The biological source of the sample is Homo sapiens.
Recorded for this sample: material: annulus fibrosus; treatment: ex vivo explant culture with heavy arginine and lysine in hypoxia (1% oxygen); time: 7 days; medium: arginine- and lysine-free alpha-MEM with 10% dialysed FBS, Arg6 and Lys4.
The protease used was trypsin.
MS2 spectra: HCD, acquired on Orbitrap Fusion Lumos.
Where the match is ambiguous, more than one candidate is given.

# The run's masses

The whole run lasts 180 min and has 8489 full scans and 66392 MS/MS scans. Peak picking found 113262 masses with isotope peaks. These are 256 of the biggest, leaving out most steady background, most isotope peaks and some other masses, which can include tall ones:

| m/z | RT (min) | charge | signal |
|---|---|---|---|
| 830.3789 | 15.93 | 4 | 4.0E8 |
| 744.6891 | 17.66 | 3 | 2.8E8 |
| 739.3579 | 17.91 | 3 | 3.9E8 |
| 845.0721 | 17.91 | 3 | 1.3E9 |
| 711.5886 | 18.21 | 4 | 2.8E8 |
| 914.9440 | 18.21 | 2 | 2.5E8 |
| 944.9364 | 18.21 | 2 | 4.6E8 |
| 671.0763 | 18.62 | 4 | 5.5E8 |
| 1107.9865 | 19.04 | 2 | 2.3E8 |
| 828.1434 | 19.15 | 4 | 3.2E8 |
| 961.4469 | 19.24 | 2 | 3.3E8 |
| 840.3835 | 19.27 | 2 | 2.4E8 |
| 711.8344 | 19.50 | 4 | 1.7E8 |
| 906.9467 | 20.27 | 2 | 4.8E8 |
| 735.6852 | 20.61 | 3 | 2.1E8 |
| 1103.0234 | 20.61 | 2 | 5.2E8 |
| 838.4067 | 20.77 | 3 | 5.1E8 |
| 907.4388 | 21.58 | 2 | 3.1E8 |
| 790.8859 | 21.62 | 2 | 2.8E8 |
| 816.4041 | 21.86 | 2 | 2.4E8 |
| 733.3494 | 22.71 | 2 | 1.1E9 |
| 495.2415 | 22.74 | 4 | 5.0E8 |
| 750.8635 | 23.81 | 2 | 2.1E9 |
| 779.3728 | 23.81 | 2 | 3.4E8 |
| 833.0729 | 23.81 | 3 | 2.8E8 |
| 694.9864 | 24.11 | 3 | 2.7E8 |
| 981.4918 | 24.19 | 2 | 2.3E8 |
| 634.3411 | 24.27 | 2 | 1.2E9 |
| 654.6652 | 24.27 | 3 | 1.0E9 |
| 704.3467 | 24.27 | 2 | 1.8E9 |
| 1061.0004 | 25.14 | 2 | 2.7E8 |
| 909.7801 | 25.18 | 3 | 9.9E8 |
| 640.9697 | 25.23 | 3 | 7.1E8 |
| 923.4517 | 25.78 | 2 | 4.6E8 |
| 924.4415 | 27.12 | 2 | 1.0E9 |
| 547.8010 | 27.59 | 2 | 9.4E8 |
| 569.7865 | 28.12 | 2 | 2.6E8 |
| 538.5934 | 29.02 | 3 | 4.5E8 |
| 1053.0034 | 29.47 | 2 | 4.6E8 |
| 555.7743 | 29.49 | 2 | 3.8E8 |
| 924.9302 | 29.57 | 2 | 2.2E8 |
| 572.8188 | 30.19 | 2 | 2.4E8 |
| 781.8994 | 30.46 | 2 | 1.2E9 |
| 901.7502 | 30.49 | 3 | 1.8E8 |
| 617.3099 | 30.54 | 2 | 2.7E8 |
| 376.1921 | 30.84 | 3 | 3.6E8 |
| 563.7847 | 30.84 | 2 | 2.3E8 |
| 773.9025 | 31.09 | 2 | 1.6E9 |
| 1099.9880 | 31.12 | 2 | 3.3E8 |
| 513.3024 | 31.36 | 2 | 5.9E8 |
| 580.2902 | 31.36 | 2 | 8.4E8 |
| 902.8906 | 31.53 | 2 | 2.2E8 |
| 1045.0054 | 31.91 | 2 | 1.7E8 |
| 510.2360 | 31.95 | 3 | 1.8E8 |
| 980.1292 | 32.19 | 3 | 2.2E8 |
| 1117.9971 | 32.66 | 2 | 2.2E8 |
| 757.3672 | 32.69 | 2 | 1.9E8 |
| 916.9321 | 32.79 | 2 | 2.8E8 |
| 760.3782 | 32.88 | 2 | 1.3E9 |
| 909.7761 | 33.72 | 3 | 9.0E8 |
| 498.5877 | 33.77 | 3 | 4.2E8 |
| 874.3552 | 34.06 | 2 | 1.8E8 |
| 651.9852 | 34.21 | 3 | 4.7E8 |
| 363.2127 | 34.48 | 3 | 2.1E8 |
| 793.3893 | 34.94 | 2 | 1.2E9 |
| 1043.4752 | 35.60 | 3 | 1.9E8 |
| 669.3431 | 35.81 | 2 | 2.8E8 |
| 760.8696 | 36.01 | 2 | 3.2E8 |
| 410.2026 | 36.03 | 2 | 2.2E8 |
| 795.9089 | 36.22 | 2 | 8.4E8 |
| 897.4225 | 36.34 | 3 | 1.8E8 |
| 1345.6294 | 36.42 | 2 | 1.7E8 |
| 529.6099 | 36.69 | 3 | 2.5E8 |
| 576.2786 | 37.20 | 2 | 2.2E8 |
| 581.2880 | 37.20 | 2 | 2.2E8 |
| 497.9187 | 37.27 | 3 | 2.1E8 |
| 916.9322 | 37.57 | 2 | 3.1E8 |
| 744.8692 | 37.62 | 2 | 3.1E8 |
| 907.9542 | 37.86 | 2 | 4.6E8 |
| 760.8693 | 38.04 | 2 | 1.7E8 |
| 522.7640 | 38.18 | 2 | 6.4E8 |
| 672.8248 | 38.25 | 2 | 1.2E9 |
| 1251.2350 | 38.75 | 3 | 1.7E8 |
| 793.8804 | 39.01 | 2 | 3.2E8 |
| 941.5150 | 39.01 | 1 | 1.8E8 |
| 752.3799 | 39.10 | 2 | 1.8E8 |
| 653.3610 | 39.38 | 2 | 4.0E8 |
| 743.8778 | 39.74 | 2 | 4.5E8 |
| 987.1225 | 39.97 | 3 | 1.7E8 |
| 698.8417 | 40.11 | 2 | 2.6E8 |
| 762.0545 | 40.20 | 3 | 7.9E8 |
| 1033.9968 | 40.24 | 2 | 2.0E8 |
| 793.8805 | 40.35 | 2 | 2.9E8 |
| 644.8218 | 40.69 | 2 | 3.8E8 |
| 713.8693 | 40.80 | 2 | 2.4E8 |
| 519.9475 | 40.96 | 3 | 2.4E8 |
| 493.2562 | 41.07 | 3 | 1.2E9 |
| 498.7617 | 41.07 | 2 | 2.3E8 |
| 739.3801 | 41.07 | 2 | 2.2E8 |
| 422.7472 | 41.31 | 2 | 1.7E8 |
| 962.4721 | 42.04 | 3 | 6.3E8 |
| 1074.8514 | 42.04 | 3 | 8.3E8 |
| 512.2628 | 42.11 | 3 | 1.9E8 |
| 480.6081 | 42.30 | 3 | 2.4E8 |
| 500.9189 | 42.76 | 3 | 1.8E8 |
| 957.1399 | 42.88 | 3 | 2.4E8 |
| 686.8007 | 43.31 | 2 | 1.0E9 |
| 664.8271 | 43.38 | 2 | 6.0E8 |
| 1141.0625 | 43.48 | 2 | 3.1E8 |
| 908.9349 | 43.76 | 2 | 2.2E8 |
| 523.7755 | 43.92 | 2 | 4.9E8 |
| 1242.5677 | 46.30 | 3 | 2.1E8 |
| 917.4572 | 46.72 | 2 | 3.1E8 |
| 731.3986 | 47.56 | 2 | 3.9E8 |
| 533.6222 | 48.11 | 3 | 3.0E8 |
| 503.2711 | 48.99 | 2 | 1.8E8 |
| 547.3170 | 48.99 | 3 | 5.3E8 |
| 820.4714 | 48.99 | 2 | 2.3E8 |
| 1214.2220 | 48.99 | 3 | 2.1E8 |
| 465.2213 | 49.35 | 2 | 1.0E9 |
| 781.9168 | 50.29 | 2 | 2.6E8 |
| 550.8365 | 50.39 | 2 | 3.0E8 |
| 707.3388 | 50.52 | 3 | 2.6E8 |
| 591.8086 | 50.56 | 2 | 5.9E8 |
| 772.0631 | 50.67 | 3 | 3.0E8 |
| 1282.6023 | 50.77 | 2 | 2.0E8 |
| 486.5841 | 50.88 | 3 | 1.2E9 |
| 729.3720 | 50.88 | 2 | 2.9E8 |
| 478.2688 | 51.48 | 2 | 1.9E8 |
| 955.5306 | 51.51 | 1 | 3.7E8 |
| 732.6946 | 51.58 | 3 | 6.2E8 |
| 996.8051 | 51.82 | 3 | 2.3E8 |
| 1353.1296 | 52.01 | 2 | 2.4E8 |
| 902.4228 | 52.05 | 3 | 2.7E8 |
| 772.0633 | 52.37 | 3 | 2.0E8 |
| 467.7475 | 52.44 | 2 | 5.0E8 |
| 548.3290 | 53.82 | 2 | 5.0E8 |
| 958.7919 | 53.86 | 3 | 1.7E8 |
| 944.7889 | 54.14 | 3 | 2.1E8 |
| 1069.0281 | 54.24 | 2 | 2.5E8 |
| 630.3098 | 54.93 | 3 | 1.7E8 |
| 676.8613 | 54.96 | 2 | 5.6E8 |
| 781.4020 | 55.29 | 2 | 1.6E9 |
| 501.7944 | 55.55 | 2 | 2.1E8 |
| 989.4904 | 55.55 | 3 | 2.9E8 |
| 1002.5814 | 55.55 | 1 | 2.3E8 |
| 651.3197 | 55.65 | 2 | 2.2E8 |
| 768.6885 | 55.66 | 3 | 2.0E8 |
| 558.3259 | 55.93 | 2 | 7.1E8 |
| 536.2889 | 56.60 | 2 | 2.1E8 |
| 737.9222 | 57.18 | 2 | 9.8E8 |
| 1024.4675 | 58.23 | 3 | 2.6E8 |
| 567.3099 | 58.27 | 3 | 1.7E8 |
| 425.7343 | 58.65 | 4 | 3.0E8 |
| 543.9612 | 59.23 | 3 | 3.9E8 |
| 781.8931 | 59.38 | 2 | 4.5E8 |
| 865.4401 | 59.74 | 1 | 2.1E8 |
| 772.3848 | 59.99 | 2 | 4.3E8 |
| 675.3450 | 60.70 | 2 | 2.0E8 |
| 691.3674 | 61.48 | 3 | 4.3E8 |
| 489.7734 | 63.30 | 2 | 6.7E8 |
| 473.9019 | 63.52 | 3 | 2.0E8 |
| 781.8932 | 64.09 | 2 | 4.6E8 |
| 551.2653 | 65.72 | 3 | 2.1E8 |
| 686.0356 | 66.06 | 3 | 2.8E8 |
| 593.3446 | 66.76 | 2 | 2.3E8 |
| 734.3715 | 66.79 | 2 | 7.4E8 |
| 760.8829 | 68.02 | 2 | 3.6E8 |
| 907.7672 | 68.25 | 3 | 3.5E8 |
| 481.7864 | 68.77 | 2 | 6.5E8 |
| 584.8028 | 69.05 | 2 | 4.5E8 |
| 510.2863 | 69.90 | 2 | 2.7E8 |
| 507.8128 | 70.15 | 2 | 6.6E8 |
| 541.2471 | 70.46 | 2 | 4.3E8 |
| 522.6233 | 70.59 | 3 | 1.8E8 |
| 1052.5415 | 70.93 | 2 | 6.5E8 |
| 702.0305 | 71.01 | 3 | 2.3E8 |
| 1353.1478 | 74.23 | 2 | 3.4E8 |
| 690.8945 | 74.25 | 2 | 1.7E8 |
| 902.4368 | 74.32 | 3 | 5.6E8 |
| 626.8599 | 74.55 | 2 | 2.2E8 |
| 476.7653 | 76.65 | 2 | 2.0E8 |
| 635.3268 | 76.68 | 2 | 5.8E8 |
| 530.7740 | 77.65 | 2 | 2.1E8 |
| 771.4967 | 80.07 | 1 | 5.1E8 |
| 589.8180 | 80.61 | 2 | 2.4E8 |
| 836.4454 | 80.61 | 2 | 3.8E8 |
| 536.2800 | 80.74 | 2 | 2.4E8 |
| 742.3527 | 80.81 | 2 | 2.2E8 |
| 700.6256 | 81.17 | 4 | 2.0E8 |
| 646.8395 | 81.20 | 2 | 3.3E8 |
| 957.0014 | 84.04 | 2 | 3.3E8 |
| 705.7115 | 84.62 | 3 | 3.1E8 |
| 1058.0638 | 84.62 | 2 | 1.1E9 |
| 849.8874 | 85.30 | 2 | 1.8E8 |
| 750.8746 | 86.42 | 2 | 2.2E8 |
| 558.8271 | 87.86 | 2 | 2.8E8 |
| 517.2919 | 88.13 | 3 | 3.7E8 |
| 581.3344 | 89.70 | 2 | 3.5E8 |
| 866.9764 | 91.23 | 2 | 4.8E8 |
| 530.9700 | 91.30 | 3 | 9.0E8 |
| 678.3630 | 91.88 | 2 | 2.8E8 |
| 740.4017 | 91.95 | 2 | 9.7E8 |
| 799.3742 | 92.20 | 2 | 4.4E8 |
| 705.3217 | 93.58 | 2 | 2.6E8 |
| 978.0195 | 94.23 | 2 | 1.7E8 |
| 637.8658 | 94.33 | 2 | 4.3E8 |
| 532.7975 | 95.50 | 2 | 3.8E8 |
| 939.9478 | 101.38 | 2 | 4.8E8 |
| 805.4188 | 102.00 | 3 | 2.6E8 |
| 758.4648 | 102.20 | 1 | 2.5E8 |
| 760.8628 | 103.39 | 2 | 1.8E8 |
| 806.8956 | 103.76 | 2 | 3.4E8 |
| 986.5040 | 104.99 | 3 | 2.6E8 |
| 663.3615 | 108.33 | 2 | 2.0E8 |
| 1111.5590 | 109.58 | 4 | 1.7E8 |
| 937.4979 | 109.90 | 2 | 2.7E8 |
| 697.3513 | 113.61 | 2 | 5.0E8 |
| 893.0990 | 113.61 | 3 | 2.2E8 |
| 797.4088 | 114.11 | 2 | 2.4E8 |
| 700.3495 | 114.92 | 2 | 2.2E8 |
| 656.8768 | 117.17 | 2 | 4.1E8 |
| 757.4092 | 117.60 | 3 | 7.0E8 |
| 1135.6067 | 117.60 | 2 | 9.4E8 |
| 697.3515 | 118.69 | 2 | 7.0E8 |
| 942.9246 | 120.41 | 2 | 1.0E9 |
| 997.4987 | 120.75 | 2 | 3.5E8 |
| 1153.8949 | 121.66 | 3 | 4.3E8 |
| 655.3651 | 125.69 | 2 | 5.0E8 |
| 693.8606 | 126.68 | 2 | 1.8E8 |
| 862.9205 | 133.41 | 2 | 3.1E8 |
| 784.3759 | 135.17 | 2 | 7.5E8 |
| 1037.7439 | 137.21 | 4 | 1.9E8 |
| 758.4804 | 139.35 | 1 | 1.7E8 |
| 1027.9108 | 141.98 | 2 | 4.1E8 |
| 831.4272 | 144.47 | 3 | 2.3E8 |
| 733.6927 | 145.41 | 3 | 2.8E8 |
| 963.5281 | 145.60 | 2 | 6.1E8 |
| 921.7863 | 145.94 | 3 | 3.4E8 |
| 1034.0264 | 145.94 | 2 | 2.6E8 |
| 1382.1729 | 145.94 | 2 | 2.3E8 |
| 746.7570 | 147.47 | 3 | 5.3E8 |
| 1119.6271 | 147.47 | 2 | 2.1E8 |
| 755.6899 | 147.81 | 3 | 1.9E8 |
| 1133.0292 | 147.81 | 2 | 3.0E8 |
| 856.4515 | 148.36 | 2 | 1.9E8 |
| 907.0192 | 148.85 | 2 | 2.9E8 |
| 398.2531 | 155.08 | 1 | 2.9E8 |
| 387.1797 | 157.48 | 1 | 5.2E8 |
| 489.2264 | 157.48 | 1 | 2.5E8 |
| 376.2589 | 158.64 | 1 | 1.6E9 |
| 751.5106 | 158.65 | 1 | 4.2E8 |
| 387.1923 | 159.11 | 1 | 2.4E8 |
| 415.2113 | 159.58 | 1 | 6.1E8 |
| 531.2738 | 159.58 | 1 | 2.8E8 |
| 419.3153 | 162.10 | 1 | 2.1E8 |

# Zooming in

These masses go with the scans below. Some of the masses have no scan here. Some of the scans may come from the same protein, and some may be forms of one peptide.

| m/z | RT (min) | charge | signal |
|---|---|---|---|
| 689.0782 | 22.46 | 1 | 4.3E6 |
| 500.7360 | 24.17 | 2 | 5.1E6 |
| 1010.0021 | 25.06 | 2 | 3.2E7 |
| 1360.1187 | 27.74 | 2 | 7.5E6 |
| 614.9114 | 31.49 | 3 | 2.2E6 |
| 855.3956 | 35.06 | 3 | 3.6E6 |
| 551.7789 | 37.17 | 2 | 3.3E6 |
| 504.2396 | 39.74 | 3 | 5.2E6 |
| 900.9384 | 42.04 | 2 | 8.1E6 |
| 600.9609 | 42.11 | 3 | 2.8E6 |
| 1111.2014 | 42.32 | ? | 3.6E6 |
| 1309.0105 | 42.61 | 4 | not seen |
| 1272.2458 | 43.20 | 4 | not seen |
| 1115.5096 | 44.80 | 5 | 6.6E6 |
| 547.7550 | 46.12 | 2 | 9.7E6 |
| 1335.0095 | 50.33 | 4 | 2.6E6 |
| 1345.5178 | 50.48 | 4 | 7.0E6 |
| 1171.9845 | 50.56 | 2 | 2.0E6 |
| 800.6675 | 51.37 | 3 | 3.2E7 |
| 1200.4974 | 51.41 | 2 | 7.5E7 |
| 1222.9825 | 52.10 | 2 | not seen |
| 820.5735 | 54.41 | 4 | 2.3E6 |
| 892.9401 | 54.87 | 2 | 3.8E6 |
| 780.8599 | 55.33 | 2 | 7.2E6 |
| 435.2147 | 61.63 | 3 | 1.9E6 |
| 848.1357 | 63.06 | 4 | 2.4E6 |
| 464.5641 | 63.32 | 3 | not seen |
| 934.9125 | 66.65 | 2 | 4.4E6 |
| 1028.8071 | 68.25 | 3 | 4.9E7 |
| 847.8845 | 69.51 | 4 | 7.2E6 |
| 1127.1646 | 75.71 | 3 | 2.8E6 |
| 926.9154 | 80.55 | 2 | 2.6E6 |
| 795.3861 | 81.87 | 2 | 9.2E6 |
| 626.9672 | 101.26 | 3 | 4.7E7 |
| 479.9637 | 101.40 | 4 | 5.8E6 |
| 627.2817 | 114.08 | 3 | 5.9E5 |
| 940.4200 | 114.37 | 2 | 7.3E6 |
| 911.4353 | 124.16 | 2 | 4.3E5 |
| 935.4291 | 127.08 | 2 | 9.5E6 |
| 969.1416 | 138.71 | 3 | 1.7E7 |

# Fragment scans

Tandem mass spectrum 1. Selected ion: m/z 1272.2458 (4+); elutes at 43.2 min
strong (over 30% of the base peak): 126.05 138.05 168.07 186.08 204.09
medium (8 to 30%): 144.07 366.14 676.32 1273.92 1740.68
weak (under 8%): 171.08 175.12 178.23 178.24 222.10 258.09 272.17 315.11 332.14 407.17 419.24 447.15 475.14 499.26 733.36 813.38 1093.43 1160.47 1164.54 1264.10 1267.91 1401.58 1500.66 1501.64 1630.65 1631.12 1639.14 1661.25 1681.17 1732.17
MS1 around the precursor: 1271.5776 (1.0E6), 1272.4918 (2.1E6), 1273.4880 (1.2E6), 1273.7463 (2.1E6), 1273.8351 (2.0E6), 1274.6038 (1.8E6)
Proposed peptide: no confident match

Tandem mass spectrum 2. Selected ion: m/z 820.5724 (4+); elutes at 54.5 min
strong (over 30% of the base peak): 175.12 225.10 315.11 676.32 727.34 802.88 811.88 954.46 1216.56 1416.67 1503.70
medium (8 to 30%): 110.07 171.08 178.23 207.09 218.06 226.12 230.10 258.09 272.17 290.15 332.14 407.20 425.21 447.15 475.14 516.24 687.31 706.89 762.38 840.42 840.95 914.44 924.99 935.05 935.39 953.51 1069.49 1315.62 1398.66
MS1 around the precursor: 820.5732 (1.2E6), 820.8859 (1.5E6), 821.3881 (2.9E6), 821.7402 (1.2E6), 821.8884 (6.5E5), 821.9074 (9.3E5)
Proposed peptide: C(cam)GPC(cam)PAGFTGN(deam)GSHC(cam)TDVNEC(cam)NAHPC(cam)FPR with an M+2 precursor
Match probability: 65%
Alternatives: C(cam)GPC(cam)PAGFTGNGSHC(cam)TDVNEC(cam)N(deam)AHPC(cam)FPR with an M+2 precursor [10%]; C(cam)GPC(cam)PAGFTGNGSHC(cam)TDVN(deam)EC(cam)NAHPC(cam)FPR with an M+2 precursor [10%]
Peaks accounted for, assuming the first: imm(H) 110.07; y1 175.12; b2 218.06; PAG internal 226.12; y2 272.17; b3 315.11; a4 447.15; b4 475.14; y5 676.32; y25³⁺ 935.05; y25³⁺+i 935.39

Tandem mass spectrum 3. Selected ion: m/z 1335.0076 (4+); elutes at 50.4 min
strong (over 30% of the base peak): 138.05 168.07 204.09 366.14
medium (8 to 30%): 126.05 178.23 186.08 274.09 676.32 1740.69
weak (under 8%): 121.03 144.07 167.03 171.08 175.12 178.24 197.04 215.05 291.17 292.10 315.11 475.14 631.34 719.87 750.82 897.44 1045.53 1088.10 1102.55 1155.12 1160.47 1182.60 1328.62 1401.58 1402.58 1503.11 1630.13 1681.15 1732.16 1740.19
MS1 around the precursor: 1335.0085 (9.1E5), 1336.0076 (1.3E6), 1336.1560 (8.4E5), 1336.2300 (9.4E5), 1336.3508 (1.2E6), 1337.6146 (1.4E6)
Proposed peptide: unassigned

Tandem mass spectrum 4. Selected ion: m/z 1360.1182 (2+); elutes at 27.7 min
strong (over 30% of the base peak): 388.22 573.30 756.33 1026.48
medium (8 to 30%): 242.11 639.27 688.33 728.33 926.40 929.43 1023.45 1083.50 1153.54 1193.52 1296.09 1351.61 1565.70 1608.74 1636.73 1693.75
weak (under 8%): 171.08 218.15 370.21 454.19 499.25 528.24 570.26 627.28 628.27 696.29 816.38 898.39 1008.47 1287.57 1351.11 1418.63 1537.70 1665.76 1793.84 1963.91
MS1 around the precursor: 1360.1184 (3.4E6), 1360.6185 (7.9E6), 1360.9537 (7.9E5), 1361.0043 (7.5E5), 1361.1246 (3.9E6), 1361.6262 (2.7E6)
Proposed peptide: GAP(ox)GDRGEP(ox)GPP(ox)GPAGFAGPP(ox)GADGQP(ox)GAK
Match probability: 75%
Peaks accounted for: P(ox)G internal 171.08; y2 218.15; b3 242.11; y4-H2O 370.21; y4 388.22; PP(ox)GAD internal 454.19; y5-NH3 499.25; b6 570.26; y6 573.30; b7 627.28; P(ox)GDRGE internal 628.27; y7 688.33; a8 728.33; b8 756.33; y9 816.38; a10 898.39; b10 926.40; y10 929.43; y11-H2O 1008.47; b11 1023.45; y11 1026.48; y12 1083.50; y25²⁺ 1153.54; b13 1193.52; y28-NH3²⁺ 1287.57; y28²⁺ 1296.09; precursor-H2O²⁺ 1351.11; precursor-NH3²⁺ 1351.61; b16 1418.63; a17 1537.70; b17 1565.70; a18 1608.74; b18 1636.73; a19 1665.76; b19 1693.75; y20 1793.84; y22 1963.91

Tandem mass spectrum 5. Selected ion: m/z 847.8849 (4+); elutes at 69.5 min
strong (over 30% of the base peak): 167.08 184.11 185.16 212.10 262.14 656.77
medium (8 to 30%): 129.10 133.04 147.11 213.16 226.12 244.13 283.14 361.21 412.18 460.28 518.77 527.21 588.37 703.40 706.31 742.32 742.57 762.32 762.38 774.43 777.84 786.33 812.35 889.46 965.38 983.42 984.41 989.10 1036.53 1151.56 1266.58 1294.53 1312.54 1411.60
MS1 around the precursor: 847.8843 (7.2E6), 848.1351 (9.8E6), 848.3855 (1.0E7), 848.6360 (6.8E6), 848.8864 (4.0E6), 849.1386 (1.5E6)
Proposed peptide: LVPNPGQEDADRDGVGDVC(cam)QDDFDADKVVDK
Match probability: 90%
Peaks accounted for: y1-H2O 129.10; imm(C(cam)) 133.04; y1 147.11; PN-CO internal 184.11; a2 185.16; PN internal 212.10; b2 213.16; y2-H2O 244.13; y2 262.14; PGQ internal 283.14; y3 361.21; PGQE internal 412.18; y4 460.28; y9²⁺ 518.77; PGQED internal 527.21; y5 588.37; y6 703.40; y7 774.43; y13²⁺ 777.84; y8 889.46; y27³⁺ 989.10; y9 1036.53; y10 1151.56; y11 1266.58

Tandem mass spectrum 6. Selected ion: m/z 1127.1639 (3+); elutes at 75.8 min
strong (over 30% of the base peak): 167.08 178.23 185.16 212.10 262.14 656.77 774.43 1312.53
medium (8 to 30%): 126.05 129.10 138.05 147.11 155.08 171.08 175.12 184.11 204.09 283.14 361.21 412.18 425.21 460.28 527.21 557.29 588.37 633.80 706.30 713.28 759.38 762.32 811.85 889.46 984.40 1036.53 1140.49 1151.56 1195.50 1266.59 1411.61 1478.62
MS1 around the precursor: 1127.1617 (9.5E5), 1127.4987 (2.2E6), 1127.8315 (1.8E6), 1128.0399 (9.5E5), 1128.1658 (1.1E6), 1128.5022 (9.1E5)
Proposed peptide: LVPNPGQEDADRDGVGDVC(triox)QDDFDADKVVDK
Match probability: 30%
Peaks accounted for: y1-H2O 129.10; y1 147.11; a2 185.16; y2 262.14; PGQ internal 283.14; y3 361.21; PGQE internal 412.18; y4 460.28; PGQED internal 527.21; y5 588.37; y11²⁺ 633.80; y7 774.43; y8 889.46; y9 1036.53; y10 1151.56; y11 1266.59; y27²⁺ 1478.62

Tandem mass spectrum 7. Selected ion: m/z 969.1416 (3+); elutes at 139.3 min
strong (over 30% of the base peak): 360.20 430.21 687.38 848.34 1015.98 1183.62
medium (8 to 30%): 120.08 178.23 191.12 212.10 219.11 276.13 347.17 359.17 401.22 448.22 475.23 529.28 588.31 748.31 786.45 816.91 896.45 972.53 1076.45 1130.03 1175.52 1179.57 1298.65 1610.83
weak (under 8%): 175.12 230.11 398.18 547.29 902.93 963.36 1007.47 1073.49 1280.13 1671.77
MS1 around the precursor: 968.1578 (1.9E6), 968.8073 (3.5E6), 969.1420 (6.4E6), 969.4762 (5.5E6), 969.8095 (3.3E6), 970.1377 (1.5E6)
Proposed peptide: AFQTVVLDPEGDAQIDPNWVVLNQGR, carrying an aluminium ion in place of three protons (+23.958 Da) at an undetermined site
Match probability: 40%
Peaks accounted for: imm(F) 120.08; y1 175.12; a2 191.12; b2 219.11; b3 347.17; y3 360.20; PNW internal 398.18; b4-H2O 430.21; b4 448.22; b5-H2O 529.28; b5 547.29; y23²⁺ 1280.13

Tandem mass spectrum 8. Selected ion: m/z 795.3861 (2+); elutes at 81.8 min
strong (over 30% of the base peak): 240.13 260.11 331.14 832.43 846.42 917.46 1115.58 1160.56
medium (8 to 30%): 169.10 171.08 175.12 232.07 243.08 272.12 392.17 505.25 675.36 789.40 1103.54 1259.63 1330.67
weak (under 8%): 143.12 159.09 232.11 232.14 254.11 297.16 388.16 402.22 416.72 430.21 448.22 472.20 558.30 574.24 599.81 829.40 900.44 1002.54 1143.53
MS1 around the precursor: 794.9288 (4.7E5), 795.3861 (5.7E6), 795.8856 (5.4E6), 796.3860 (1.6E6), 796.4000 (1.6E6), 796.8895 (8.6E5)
Proposed peptide: VC(cam)AVGWAGNGILC(cam)GR
Match probability: 99%
Peaks accounted for: imm(W) 159.09; y1 175.12; C(cam)A internal 232.07; a2 232.11; y2 232.14; b2 260.11; b3 331.14; C(cam)AVG internal 388.16; y3 392.17; a4 402.22; b4 430.21; y4 505.25; y6 675.36; y7 789.40; y8-NH3 829.40; y8 846.42; y9-NH3 900.44; y9 917.46; y10 1103.54; y11-NH3 1143.53; y11 1160.56; y12 1259.63; y13 1330.67

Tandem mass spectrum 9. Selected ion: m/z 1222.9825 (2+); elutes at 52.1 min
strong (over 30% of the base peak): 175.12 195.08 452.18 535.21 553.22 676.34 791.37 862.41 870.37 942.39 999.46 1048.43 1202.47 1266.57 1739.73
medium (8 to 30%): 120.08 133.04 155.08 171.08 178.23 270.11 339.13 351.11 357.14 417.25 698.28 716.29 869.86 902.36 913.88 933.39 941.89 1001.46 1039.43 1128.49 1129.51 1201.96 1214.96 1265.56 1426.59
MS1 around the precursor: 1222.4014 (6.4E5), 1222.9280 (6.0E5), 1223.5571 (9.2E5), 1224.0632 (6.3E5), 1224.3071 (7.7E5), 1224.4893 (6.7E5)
Proposed peptide: (carb)-FC(cam)PDGSPSEC(cam)HEHADC(cam)VLER
Match probability: 85%
Peaks accounted for: imm(F) 120.08; imm(C(cam)) 133.04; y1 175.12; PDG internal 270.11; b2 351.11; PDGS internal 357.14; y3 417.25; y5 676.34; y6 791.37; y7 862.41; y14²⁺ 869.86; y16-NH3²⁺ 933.39; y16²⁺ 941.89; y8 999.46; y10 1265.56; y10+i 1266.57

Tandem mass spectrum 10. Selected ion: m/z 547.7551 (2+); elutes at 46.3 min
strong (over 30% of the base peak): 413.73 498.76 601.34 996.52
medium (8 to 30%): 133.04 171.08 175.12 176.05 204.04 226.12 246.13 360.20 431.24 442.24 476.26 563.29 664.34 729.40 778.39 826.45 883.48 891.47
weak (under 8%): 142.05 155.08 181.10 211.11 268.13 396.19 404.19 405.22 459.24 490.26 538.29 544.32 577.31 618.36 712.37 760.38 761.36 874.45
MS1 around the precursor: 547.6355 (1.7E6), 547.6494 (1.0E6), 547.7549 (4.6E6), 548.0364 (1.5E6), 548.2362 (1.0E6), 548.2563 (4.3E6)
Proposed peptide: (carb)-C(cam)INTSPGFR
Match probability: 90%
Peaks accounted for: imm(C(cam)) 133.04; y1 175.12; a1 176.05; b1 204.04; y4-NH3 459.24; y4 476.26; y5 563.29; y6 664.34; y7-H2O 760.38; y7-NH3 761.36; y7 778.39; y8-NH3 874.45; y8 891.47

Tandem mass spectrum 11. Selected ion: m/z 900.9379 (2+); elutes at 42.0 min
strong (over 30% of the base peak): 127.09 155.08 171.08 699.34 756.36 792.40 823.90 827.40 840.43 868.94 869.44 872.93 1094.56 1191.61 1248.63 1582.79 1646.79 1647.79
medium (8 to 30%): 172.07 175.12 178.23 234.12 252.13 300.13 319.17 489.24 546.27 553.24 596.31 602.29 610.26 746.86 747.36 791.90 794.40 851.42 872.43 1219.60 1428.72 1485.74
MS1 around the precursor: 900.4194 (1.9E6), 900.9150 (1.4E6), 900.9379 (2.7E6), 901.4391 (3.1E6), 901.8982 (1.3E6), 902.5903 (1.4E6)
Proposed peptide: GPPGPM(ox)GPPGLAGPPGESGR
Match probability: 99%
Peaks accounted for: a2 127.09; b2 155.08; y1 175.12; b3-H2O 234.12; b3 252.13; y3 319.17; b6-CH4SO 489.24; b7-CH4SO 546.27; b6 553.24; y13²⁺ 596.31; y6 602.29; b7 610.26; y7 699.34; y16²⁺ 746.86; y16²⁺+i 747.36; y8 756.36; y18-CH4SO²⁺ 791.90; y18-CH4SO²⁺+i 792.40; y18²⁺ 823.90; y9 827.40; y19-CH4SO²⁺ 840.43; precursor-CH4SO²⁺ 868.94; precursor-CH4SO²⁺+i 869.44; y19²⁺ 872.43; y19²⁺+i 872.93; y12 1094.56; y13 1191.61; y14 1248.63; y16-CH4SO 1428.72; y17-CH4SO 1485.74; y18-CH4SO 1582.79; y18 1646.79; y18+i 1647.79

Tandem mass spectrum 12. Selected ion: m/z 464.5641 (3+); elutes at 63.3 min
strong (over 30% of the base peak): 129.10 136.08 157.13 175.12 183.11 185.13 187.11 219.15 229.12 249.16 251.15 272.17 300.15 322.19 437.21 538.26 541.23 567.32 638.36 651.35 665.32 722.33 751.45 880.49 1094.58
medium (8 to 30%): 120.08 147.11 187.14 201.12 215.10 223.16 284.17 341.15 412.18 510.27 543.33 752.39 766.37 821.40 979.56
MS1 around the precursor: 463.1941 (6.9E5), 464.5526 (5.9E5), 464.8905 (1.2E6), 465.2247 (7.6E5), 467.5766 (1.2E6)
Proposed peptide: PENAEVTLTDFR
Match probability: 99%
Peaks accounted for: imm(F) 120.08; y1 175.12; AEV internal 300.15; y2 322.19; b3 341.15; b4 412.18; y3 437.21; y4 538.26; b5 541.23; y5 651.35; y6 752.39

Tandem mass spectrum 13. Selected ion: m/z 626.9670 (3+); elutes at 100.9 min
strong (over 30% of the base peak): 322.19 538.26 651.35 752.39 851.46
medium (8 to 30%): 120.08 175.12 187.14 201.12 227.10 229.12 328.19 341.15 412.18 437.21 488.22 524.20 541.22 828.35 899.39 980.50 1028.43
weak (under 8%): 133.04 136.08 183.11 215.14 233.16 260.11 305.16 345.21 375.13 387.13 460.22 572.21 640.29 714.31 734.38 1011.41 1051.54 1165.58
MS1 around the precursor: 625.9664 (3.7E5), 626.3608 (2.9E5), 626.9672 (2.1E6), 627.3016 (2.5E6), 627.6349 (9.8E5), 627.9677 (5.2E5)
Against scan 12, the neutral mass is about 487.21 Da heavier. The peaks in common include scan 12's y1, y2, y3, y4, y5 and y6. Moved by the same mass: that scan's b3 to 828.35 (b7 here), b4 to 899.39 (b8 here), b5 to 1028.43 (b9 here).
Proposed peptide: IDVC(cam)PENAEVTLTDFR
Match probability: 99%
Peaks accounted for: imm(F) 120.08; imm(C(cam)) 133.04; y1 175.12; TL-CO internal 187.14; a2 201.12; TL internal 215.14; PE internal 227.10; b2 229.12; VC(cam) internal 260.11; y2-NH3 305.16; y2 322.19; b3 328.19; PEN internal 341.15; DVC(cam) internal 375.13; C(cam)PE internal 387.13; PENA internal 412.18; y3 437.21; a4 460.22; b4 488.22; y4 538.26; PENAE internal 541.22; PENAEV internal 640.29; y5 651.35; b6 714.31; y6-H2O 734.38; y6 752.39; b7 828.35; y7 851.46; b8 899.39; y8 980.50; b9-NH3 1011.41; b9 1028.43; y9 1051.54; y10 1165.58

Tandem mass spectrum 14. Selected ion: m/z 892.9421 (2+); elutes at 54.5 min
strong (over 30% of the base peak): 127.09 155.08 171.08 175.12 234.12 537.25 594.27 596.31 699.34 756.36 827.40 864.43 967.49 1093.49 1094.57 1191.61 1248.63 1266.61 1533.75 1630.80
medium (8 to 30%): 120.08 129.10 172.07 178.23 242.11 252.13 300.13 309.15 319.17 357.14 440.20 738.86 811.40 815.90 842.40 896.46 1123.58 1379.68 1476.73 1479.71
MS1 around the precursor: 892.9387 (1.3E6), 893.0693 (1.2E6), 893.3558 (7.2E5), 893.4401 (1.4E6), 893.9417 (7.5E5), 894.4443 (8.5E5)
Against scan 11, this peptide measures about 15.99 Da lighter. The peaks in common include that scan's y1, y3, y7, y8, y9, y13, y13²⁺ and y14. Shifted by that mass, divided by the ion's charge: that scan's b6 to 537.25, b7 to 594.27, y16²⁺ to 738.86, y18 to 1630.80, y18²⁺ to 815.90.
Proposed peptide: GPPGPMGPPGLAGPPGESGR
Match probability: 99%
Peaks accounted for: a2 127.09; b2 155.08; y1 175.12; b3-H2O 234.12; b3 252.13; b4 309.15; y3 319.17; PGPMG internal 440.20; b6 537.25; b7 594.27; y13²⁺ 596.31; y7 699.34; y16²⁺ 738.86; y8 756.36; y18²⁺ 815.90; y9 827.40; y19²⁺ 864.43; y13 1191.61; y14 1248.63; y15 1379.68; y16 1476.73; y17 1533.75; y18 1630.80

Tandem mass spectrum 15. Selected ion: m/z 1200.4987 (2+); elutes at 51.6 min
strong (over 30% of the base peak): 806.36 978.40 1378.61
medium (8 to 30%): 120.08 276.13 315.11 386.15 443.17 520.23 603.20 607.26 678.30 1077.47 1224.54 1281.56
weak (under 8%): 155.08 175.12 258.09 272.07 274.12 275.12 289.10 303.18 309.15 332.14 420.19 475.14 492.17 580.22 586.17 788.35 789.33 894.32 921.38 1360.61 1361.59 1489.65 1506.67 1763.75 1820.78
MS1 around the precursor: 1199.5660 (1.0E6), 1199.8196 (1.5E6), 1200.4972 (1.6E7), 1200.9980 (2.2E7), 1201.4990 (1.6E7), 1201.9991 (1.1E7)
Proposed peptide: GSFQC(cam)GPC(cam)QPGFVGDQASGC(cam)QR
Match probability: 99%
Peaks accounted for: imm(F) 120.08; GP internal 155.08; y1 175.12; PC(cam) internal 258.09; b3-H2O 274.12; FQ internal 276.13; QC(cam) internal 289.10; y2 303.18; C(cam)GP internal 315.11; PC(cam)Q internal 386.15; b4 420.19; QC(cam)GP internal 443.17; C(cam)GPC(cam) internal 475.14; y4 520.23; b5 580.22; y5 607.26; y6 678.30; y7-H2O 788.35; y7-NH3 789.33; y7 806.36; b8 894.32; y8 921.38; y9 978.40; y10 1077.47; y11 1224.54; y12 1281.56; y13-H2O 1360.61; y13-NH3 1361.59; y13 1378.61; y14-NH3 1489.65; y14 1506.67; y16 1763.75; y17 1820.78

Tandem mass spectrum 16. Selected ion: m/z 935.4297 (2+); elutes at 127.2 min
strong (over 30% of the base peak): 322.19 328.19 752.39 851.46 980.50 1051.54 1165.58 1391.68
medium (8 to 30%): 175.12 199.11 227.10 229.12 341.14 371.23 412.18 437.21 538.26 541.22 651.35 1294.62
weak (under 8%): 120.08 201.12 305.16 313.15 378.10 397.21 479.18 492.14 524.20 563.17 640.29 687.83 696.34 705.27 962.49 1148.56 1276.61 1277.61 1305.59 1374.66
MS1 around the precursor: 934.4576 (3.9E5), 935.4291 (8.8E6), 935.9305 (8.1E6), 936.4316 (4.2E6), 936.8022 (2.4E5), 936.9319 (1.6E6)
Compared with scan 13, this peptide measures about 9.03 Da lighter. The peaks in common include scan 13's y3, y4, y5, y6, y7, y8, y9 and y10. Shifted by that mass: scan 13's b4 to 479.18, b6 to 705.27.
Proposed peptide: IDVC(triox)PENAEVTLTDFR
Match probability: 90%
Peaks accounted for: imm(F) 120.08; y1 175.12; PE-CO internal 199.11; a2 201.12; PE internal 227.10; b2 229.12; y2-NH3 305.16; y2 322.19; b3 328.19; PEN internal 341.14; C(triox)PE internal 378.10; PENA internal 412.18; y3 437.21; b4 479.18; C(triox)PEN internal 492.14; y4 538.26; PENAE internal 541.22; PENAEV internal 640.29; y5 651.35; y12-NH3²⁺ 687.83; y12²⁺ 696.34; b6 705.27; y6 752.39; y7 851.46; y8-H2O 962.49; y8 980.50; y9 1051.54; y10-NH3 1148.56; y10 1165.58; y11-H2O 1276.61; y11-NH3 1277.61; y11 1294.62; y12-NH3 1374.66; y12 1391.68

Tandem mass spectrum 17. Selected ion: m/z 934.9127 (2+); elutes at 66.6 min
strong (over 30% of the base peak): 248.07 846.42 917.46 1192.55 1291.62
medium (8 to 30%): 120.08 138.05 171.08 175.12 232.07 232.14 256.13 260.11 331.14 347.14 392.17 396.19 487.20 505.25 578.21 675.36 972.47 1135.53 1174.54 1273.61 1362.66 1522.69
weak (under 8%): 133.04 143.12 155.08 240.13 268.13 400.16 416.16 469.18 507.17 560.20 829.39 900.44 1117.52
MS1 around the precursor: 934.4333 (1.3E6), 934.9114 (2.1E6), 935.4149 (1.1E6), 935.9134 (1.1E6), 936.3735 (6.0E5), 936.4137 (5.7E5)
Against scan 8, this peptide measures about 279.05 Da heavier. Shared peaks include that scan's y1, y2, y3, y4, y6, y8 and y9.
Proposed peptide: SC(cam)VC(cam)AVGW(diox)AGNGILC(cam)GR
Match probability: 90%
Peaks accounted for: imm(C(cam)) 133.04; y1 175.12; C(cam)A internal 232.07; y2 232.14; b2 248.07; C(cam)V internal 260.11; VC(cam)A internal 331.14; b3 347.14; y3 392.17; y4 505.25; b4 507.17; b5-H2O 560.20; b5 578.21; y6 675.36; y8-NH3 829.39; y8 846.42; y9-NH3 900.44; y9 917.46; y10 1135.53; y11 1192.55; y12 1291.62; y13 1362.66; y14 1522.69

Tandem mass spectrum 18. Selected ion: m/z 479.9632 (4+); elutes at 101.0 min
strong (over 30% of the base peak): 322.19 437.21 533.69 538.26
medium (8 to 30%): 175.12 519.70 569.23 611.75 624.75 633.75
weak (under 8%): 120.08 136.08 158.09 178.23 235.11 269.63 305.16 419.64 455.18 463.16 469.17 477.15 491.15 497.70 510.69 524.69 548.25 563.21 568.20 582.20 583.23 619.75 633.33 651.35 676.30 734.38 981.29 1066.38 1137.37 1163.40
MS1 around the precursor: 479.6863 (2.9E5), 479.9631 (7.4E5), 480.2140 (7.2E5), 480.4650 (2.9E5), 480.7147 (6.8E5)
Proposed peptide: IDVC(cam)PENAEVTLTDFR plus a calcium ion in place of two protons (+37.947 Da), site not determined
Match probability: 40%
Peaks accounted for: imm(F) 120.08; y1-NH3 158.09; y1 175.12; y4²⁺ 269.63; y2-NH3 305.16; y2 322.19; y3 437.21; y4 538.26; y5-H2O 633.33; y5 651.35; y6-H2O 734.38; b9 1066.38

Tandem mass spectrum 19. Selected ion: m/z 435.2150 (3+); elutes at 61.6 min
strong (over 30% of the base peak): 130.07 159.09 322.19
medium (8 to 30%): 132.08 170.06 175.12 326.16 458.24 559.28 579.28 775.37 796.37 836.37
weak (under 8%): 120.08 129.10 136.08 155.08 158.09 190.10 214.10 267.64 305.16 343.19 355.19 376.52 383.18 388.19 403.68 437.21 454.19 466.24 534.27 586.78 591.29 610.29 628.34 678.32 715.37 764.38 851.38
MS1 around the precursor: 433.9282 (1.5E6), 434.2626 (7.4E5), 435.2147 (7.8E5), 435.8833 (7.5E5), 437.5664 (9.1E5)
Proposed peptide: WWRPSGPDFR
Match probability: 99%
Peaks accounted for: imm(F) 120.08; GP internal 155.08; y1-NH3 158.09; imm(W) 159.09; y1 175.12; y4²⁺ 267.64; y2-NH3 305.16; y2 322.19; WR internal 343.19; y7²⁺ 388.19; y3 437.21; PSGPD internal 454.19; y8²⁺ 466.24; y4 534.27; y9²⁺ 559.28; y5 591.29; y6 678.32; y7 775.37

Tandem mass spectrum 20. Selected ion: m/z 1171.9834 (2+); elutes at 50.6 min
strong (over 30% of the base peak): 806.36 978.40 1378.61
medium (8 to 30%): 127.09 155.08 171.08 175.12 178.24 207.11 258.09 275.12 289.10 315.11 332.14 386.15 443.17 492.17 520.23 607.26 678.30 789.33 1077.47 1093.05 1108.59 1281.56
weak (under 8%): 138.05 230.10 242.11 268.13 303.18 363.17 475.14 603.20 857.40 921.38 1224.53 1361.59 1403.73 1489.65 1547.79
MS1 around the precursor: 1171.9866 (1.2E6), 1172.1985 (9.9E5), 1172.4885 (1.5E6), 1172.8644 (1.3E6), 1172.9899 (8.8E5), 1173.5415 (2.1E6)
Compared with scan 15, this peptide measures about 57.03 Da lighter. Recurring here: scan 15's y6, y7, y8, y9, y10, y11, y12 and y13. Shifted by that mass: that scan's b4 to 363.17 (b3 here).
Proposed peptide: SFQC(cam)GPC(cam)QPGFVGDQASGC(cam)QR
Match probability: 99%
Peaks accounted for: GP-CO internal 127.09; GP internal 155.08; y1 175.12; a2 207.11; PC(cam)-CO internal 230.10; PC(cam) internal 258.09; QC(cam) internal 289.10; y2 303.18; C(cam)GP internal 315.11; b3 363.17; PC(cam)Q internal 386.15; QC(cam)GP internal 443.17; C(cam)GPC(cam) internal 475.14; y4 520.23; y5 607.26; y6 678.30; y7-NH3 789.33; y7 806.36; y8 921.38; y9 978.40; y10 1077.47; y11 1224.53; y12 1281.56; y13-NH3 1361.59; y13 1378.61; y14-NH3 1489.65

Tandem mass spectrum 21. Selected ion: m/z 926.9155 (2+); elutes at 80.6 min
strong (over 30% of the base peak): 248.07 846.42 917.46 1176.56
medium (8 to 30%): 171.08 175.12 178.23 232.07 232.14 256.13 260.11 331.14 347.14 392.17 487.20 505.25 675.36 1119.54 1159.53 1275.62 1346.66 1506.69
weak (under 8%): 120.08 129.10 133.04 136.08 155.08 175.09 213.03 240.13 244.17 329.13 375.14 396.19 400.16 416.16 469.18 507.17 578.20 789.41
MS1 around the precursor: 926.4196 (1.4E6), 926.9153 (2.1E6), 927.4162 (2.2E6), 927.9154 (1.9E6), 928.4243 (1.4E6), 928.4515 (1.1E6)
Compared with scan 17, the neutral mass is about 15.99 Da lighter. The peaks in common include scan 17's b5, y1, y2, y3, y4, y6, y8 and y9. Shifted by that mass: scan 17's y10 to 1119.54, y11 to 1176.56, y12 to 1275.62, y13 to 1346.66, y14 to 1506.69.
Proposed peptide: SC(cam)VC(cam)AVGW(ox)AGNGILC(cam)GR
Match probability: 90%
Peaks accounted for: imm(C(cam)) 133.04; y1 175.12; C(cam)A internal 232.07; y2 232.14; b2 248.07; C(cam)V internal 260.11; b3-H2O 329.13; VC(cam)A internal 331.14; b3 347.14; y3-NH3 375.14; y3 392.17; y4 505.25; b4 507.17; b5 578.20; y6 675.36; y7 789.41; y8 846.42; y9 917.46; y10 1119.54; y11-NH3 1159.53; y11 1176.56; y12 1275.62; y13 1346.66; y14 1506.69

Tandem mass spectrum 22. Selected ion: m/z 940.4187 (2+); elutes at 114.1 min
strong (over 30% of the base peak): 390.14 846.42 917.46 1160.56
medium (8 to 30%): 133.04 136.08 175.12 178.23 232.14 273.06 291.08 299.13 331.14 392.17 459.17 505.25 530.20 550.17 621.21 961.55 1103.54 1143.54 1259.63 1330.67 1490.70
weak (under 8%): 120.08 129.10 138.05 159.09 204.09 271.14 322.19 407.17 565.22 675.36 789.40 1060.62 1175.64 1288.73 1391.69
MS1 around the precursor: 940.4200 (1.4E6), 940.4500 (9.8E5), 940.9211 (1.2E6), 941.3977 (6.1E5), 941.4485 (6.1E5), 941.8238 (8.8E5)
Compared with scan 17, the neutral mass is about 11.01 Da heavier. The peaks in common include scan 17's y1, y2, y3, y4, y6, y8 and y9.
Proposed peptide: (carb)-SC(cam)VC(cam)AVGWAGNGILC(cam)GR
Match probability: 90%
Peaks accounted for: imm(C(cam)) 133.04; imm(W) 159.09; y1 175.12; y2 232.14; b2-H2O 273.06; b2 291.08; VC(cam)A internal 331.14; b3 390.14; y3 392.17; y4 505.25; b4 550.17; b5 621.21; y6 675.36; y7 789.40; y8 846.42; y9 917.46; y10 1103.54; y11-NH3 1143.54; y11 1160.56; y12 1259.63; y13 1330.67; y14 1490.70

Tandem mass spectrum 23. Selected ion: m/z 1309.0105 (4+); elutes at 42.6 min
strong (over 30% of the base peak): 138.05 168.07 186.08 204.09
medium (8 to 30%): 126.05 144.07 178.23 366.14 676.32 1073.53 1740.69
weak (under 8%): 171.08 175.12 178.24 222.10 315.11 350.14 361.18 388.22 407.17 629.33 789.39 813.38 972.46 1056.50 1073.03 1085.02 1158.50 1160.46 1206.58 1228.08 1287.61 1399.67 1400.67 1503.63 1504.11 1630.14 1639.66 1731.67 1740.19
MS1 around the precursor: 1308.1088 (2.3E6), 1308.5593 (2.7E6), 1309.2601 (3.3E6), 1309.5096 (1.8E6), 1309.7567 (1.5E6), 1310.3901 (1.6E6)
Proposed peptide: unidentified

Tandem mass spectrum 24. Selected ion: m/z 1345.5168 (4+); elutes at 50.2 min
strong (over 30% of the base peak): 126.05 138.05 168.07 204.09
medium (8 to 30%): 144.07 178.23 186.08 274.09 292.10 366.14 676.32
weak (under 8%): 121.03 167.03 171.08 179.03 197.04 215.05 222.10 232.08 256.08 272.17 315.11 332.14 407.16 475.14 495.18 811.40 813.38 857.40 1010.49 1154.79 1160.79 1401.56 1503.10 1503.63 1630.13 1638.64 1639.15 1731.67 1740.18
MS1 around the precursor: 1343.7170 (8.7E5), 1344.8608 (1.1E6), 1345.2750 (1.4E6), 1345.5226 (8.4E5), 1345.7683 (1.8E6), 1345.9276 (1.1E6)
Proposed peptide: C(cam)GPC(cam)PAGFTGNGSHC(cam)TDVNEC(cam)NAHPC(cam)FPR plus an N-glycan near 2102 Da; its composition is open, taking the precursor as the M+1 isotope peak
Match probability: 90%
Peaks accounted for: HexNAc fragment oxonium 138.05; HexNAc fragment oxonium 144.07; HexNAc-2H2O oxonium 168.07; HexNAc-H2O oxonium 186.08; HexNAc oxonium 204.09; y2 272.17; b3 315.11; HexHexNAc oxonium 366.14; b4 475.14; y5 676.32; y6 813.38; y11 1401.56; Y0²⁺ 1638.64; Y0²⁺+i 1639.15; Y1²⁺ 1740.18

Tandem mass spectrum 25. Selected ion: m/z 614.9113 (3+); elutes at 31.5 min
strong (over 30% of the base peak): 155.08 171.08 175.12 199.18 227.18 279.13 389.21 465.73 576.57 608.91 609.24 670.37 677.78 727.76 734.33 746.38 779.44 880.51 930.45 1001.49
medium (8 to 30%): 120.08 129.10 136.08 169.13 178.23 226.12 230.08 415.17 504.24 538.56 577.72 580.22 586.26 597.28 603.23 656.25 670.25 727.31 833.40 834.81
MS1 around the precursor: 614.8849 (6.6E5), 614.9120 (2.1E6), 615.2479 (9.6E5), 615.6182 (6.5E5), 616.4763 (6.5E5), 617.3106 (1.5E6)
Proposed peptide: DNC(cam)VTVPNSGQEDVDR and a calcium ion in place of two protons (+37.947 Da), position not fixed by the fragments
Match probability: 40%
Peaks accounted for: y1 175.12; b2 230.08; y3 389.21; y4 504.24; y14³⁺ 538.56; y15³⁺ 576.57; y10²⁺ 577.72; precursor-H2O³⁺ 608.91; precursor-NH3³⁺ 609.24; y12²⁺ 677.78; y13²⁺ 727.31

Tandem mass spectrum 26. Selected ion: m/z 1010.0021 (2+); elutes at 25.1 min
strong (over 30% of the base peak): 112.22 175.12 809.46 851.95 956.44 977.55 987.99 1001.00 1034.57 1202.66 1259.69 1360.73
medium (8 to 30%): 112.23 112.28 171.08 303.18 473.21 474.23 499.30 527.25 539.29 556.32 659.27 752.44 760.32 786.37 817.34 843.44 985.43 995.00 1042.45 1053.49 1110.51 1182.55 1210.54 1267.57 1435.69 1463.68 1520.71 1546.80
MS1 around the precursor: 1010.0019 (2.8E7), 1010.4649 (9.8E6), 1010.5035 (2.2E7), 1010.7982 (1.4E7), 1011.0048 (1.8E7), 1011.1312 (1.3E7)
Proposed peptide: (cam)-SGDRGETGPAGPAGPVGPVGAR
Match probability: 70%
Peaks accounted for: y1 175.12; y3 303.18; b4 473.21; y5 499.30; y6-NH3 539.29; y6 556.32; b6 659.27; y8 752.44; b7 760.32; y9 809.46; b8 817.34; y19-NH3²⁺ 843.44; y19²⁺ 851.95; y11 977.55; b10 985.43; precursor-H2O²⁺ 1001.00; y12 1034.57; b11 1042.45; a13 1182.55; y14 1202.66; b13 1210.54; y15 1259.69; b14 1267.57; y16 1360.73; a16 1435.69; b16 1463.68; b17 1520.71; y18 1546.80

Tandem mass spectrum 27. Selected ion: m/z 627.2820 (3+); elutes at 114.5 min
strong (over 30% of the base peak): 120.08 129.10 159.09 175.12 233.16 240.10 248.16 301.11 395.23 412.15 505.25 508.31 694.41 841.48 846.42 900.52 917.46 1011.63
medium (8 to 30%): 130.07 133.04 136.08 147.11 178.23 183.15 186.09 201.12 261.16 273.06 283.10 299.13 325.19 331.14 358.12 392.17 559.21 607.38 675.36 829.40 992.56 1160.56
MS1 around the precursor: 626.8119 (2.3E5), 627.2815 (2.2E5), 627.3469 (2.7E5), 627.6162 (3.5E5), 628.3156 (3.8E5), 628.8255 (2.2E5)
Proposed peptide: (carb)-SC(cam)VC(cam)AVGWAGNGILC(cam)GR
Match probability: 40%
Peaks accounted for: imm(C(cam)) 133.04; imm(W) 159.09; y1 175.12; b2-H2O 273.06; VC(cam)A internal 331.14; y3 392.17; y4 505.25; y6 675.36; y8-NH3 829.40; y8 846.42; y9 917.46; y11 1160.56

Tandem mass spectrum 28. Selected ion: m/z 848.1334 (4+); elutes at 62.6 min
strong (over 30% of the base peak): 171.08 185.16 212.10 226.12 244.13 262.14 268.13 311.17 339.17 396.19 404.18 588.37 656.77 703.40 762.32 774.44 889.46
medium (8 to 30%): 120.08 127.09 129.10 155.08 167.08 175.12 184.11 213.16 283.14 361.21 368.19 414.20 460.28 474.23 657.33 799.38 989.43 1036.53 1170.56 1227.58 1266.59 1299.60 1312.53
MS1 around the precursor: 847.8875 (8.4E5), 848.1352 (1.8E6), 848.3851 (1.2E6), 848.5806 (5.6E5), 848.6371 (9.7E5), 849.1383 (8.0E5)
Proposed peptide: LVPNPGQEDADRDGVGDVC(cam)QDDFDADKVVDK with an M+1 precursor
Match probability: 65%
Alternatives: LVPN(deam)PGQEDADRDGVGDVC(cam)QDDFDADKVVDK [10%]; LVPNPGQEDADRDGVGDVC(cam)Q(deam)DDFDADKVVDK [5%]
Peaks accounted for, assuming the first: imm(F) 120.08; y1-H2O 129.10; a2 185.16; b2 213.16; y2-H2O 244.13; y2 262.14; PGQ internal 283.14; VPN internal 311.17; y3 361.21; y4 460.28; y5 588.37; y6 703.40; y7 774.44; y8 889.46; b19-NH3²⁺ 989.43; y9 1036.53; y11 1266.59

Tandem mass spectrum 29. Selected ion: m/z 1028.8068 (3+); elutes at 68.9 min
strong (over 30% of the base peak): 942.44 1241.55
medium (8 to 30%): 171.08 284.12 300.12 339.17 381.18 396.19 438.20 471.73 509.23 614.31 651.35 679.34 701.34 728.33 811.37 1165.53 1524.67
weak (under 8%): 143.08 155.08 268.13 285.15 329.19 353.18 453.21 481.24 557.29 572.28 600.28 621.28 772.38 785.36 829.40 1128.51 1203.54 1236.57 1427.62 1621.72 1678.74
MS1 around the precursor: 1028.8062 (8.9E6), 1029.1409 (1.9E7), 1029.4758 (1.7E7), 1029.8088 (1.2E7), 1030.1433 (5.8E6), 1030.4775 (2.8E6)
Proposed peptide: GLP(ox)GPP(ox)GAP(ox)GPQGFQGPPGEP(ox)GEP(ox)GASGPMGPR
Match probability: 35%
Peaks accounted for: P(ox)G-CO internal 143.08; GP internal 155.08; P(ox)G internal 171.08; P(ox)GP internal 268.13; PGE internal 284.12; GEP(ox) internal 300.12; y3 329.19; PP(ox)GA internal 339.17; P(ox)GPP(ox) internal 381.18; P(ox)GPQ internal 396.19; P(ox)GPP(ox)G internal 438.20; P(ox)GPQG internal 453.21; y10²⁺ 471.73; P(ox)GPP(ox)GA internal 509.23; y5 557.29; P(ox)GPQGF internal 600.28; y6 614.31; y13²⁺ 621.28; a8 651.35; b8 679.34; y7 701.34; y8 772.38; y17²⁺ 811.37; y9 829.40; y10 942.44; y12 1128.51; y25²⁺ 1203.54; y13 1241.55; y15 1427.62; y16 1524.67; y17 1621.72; y18 1678.74

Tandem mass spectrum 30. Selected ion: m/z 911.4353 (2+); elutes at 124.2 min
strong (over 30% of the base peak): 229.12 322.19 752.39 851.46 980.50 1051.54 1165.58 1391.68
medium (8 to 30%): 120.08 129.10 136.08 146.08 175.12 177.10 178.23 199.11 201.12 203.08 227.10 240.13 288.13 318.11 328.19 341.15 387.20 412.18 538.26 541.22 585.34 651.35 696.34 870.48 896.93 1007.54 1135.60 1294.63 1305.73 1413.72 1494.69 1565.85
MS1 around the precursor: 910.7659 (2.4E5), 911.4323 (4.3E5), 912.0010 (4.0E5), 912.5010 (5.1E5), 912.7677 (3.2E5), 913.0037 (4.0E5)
Relative to scan 13, the neutral mass is about 57.02 Da lighter. Shared peaks include that scan's y2, y4, y5, y6, y7, y8, y9 and y10.
Proposed peptide: IDVCPENAEVTLTDFR
Match probability: 99%
Peaks accounted for: imm(F) 120.08; y1 175.12; PE-CO internal 199.11; a2 201.12; VC internal 203.08; PE internal 227.10; b2 229.12; DVC internal 318.11; y2 322.19; b3 328.19; PEN internal 341.15; PENA internal 412.18; y4 538.26; PENAE internal 541.22; y5 651.35; y12²⁺ 696.34; y6 752.39; y7 851.46; y8 980.50; y9 1051.54; y10 1165.58; y11 1294.63; y12 1391.68; y13 1494.69

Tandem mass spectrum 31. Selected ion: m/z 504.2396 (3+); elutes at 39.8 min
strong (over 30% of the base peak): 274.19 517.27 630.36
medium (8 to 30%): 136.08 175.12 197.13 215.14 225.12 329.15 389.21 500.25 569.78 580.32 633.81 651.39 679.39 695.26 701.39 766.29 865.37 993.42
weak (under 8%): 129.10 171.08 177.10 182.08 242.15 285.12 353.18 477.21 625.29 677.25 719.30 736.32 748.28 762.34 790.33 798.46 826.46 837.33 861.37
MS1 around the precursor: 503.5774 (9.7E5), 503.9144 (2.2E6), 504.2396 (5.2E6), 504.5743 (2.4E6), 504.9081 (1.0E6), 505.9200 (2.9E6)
Proposed peptide: ELQETNAALQDVR and an aluminium ion in place of three protons (+23.958 Da), position not fixed by the fragments
Match probability: 90%
Peaks accounted for: y1 175.12; LQ internal 242.15; y2 274.19; y3 389.21; y4-NH3 500.25; y4 517.27; y5 630.36; y6 701.39

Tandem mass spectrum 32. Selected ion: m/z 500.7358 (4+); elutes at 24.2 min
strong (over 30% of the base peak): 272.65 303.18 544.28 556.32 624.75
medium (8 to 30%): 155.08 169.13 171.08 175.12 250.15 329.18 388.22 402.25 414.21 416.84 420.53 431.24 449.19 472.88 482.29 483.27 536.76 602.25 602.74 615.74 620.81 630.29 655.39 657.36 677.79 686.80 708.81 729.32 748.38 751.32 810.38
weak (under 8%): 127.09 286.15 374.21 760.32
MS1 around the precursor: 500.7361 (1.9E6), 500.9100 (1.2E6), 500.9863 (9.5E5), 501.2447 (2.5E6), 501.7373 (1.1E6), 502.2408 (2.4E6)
Proposed peptide: none found

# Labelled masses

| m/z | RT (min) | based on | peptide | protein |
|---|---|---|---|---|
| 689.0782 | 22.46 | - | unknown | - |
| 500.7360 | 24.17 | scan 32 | unknown | - |
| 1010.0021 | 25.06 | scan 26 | (cam)-SGDRGETGPAGPAGPVGPVGAR (uncertain) | COL1A1, if the peptide is right |
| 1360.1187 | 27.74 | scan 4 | GAP(ox)GDRGEP(ox)GPP(ox)GPAGFAGPP(ox)GADGQP(ox)GAK (uncertain) | COL1A1, if the peptide is right |
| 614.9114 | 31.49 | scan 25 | DNC(cam)VTVPNSGQEDVDR, carrying a calcium ion in place of two protons (+37.947 Da) at an undetermined site (only a guess) | COMP, if the peptide is right |
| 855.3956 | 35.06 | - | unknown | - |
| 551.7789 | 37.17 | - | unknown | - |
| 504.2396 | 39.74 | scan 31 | ELQETNAALQDVR with an aluminium ion in place of three protons (+23.958 Da); the site is not settled | COMP |
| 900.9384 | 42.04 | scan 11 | GPPGPM(ox)GPPGLAGPPGESGR | COL1A1 |
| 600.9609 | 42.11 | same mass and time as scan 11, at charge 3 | GPPGPM(ox)GPPGLAGPPGESGR | COL1A1 |
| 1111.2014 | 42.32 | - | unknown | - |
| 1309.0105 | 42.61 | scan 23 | unknown | - |
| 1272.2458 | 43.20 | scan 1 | unknown | - |
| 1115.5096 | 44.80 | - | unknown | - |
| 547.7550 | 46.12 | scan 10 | (carb)-C(cam)INTSPGFR | COMP |
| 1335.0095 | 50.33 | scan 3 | unknown | - |
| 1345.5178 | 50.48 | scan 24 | C(cam)GPC(cam)PAGFTGNGSHC(cam)TDVNEC(cam)NAHPC(cam)FPR, glycosylated (about 2102 Da of glycan, composition uncertain), taking the precursor as the M+1 isotope peak | COMP |
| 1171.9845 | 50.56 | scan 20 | SFQC(cam)GPC(cam)QPGFVGDQASGC(cam)QR | COMP |
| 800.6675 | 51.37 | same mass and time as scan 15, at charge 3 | GSFQC(cam)GPC(cam)QPGFVGDQASGC(cam)QR | COMP |
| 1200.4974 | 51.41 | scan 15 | GSFQC(cam)GPC(cam)QPGFVGDQASGC(cam)QR | COMP |
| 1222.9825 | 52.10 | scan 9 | (carb)-FC(cam)PDGSPSEC(cam)HEHADC(cam)VLER | COMP |
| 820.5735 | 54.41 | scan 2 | C(cam)GPC(cam)PAGFTGN(deam)GSHC(cam)TDVNEC(cam)NAHPC(cam)FPR with an M+2 precursor (uncertain) | COMP |
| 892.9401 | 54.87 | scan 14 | GPPGPMGPPGLAGPPGESGR | COL1A1 |
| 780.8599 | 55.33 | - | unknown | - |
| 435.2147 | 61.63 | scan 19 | WWRPSGPDFR | SOST |
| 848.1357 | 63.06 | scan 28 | LVPNPGQEDADRDGVGDVC(cam)QDDFDADKVVDK with an M+1 precursor (modification uncertain) | COMP |
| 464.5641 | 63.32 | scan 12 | PENAEVTLTDFR | COMP (or a close relative) |
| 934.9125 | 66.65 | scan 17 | SC(cam)VC(cam)AVGW(diox)AGNGILC(cam)GR | COMP |
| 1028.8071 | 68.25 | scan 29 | GLP(ox)GPP(ox)GAP(ox)GPQGFQGPPGEP(ox)GEP(ox)GASGPMGPR (only a guess) | COL1A1, if the peptide is right |
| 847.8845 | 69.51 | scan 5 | LVPNPGQEDADRDGVGDVC(cam)QDDFDADKVVDK | COMP |
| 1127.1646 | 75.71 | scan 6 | LVPNPGQEDADRDGVGDVC(triox)QDDFDADKVVDK (only a guess) | COMP, if the peptide is right |
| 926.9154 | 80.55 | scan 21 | SC(cam)VC(cam)AVGW(ox)AGNGILC(cam)GR | COMP |
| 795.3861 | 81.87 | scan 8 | VC(cam)AVGWAGNGILC(cam)GR | COMP |
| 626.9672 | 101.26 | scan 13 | IDVC(cam)PENAEVTLTDFR | COMP (or a close relative) |
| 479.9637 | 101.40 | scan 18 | IDVC(cam)PENAEVTLTDFR with a calcium ion in place of two protons (+37.947 Da); the site is not settled (only a guess) | COMP (or a close relative), if the peptide is right |
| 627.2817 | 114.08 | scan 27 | (carb)-SC(cam)VC(cam)AVGWAGNGILC(cam)GR (only a guess) | COMP, if the peptide is right |
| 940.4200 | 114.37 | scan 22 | (carb)-SC(cam)VC(cam)AVGWAGNGILC(cam)GR | COMP |
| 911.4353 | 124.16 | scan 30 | IDVCPENAEVTLTDFR | COMP (or a close relative) |
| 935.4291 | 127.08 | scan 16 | IDVC(triox)PENAEVTLTDFR | COMP (or a close relative) |
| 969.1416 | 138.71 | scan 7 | AFQTVVLDPEGDAQIDPNWVVLNQGR + an aluminium ion in place of three protons (+23.958 Da) (site open) (only a guess) | COMP, if the peptide is right |

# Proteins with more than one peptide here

- Scans 2, 5, 8, 9, 10, 12, 13, 15, 16, 17, 20, 21, 22, 24, 28, 30 and 31: 11 peptides of Cartilage oligomeric matrix protein (COMP, P49747). These scans cover residues 37-49, 111-139, 142-150, 202-223, 228-247, 252-268 and 486-532 of its 757 residues. 2 of the peptides could also come from a close relative. Scans 6, 7, 18, 25 and 27 may belong here too.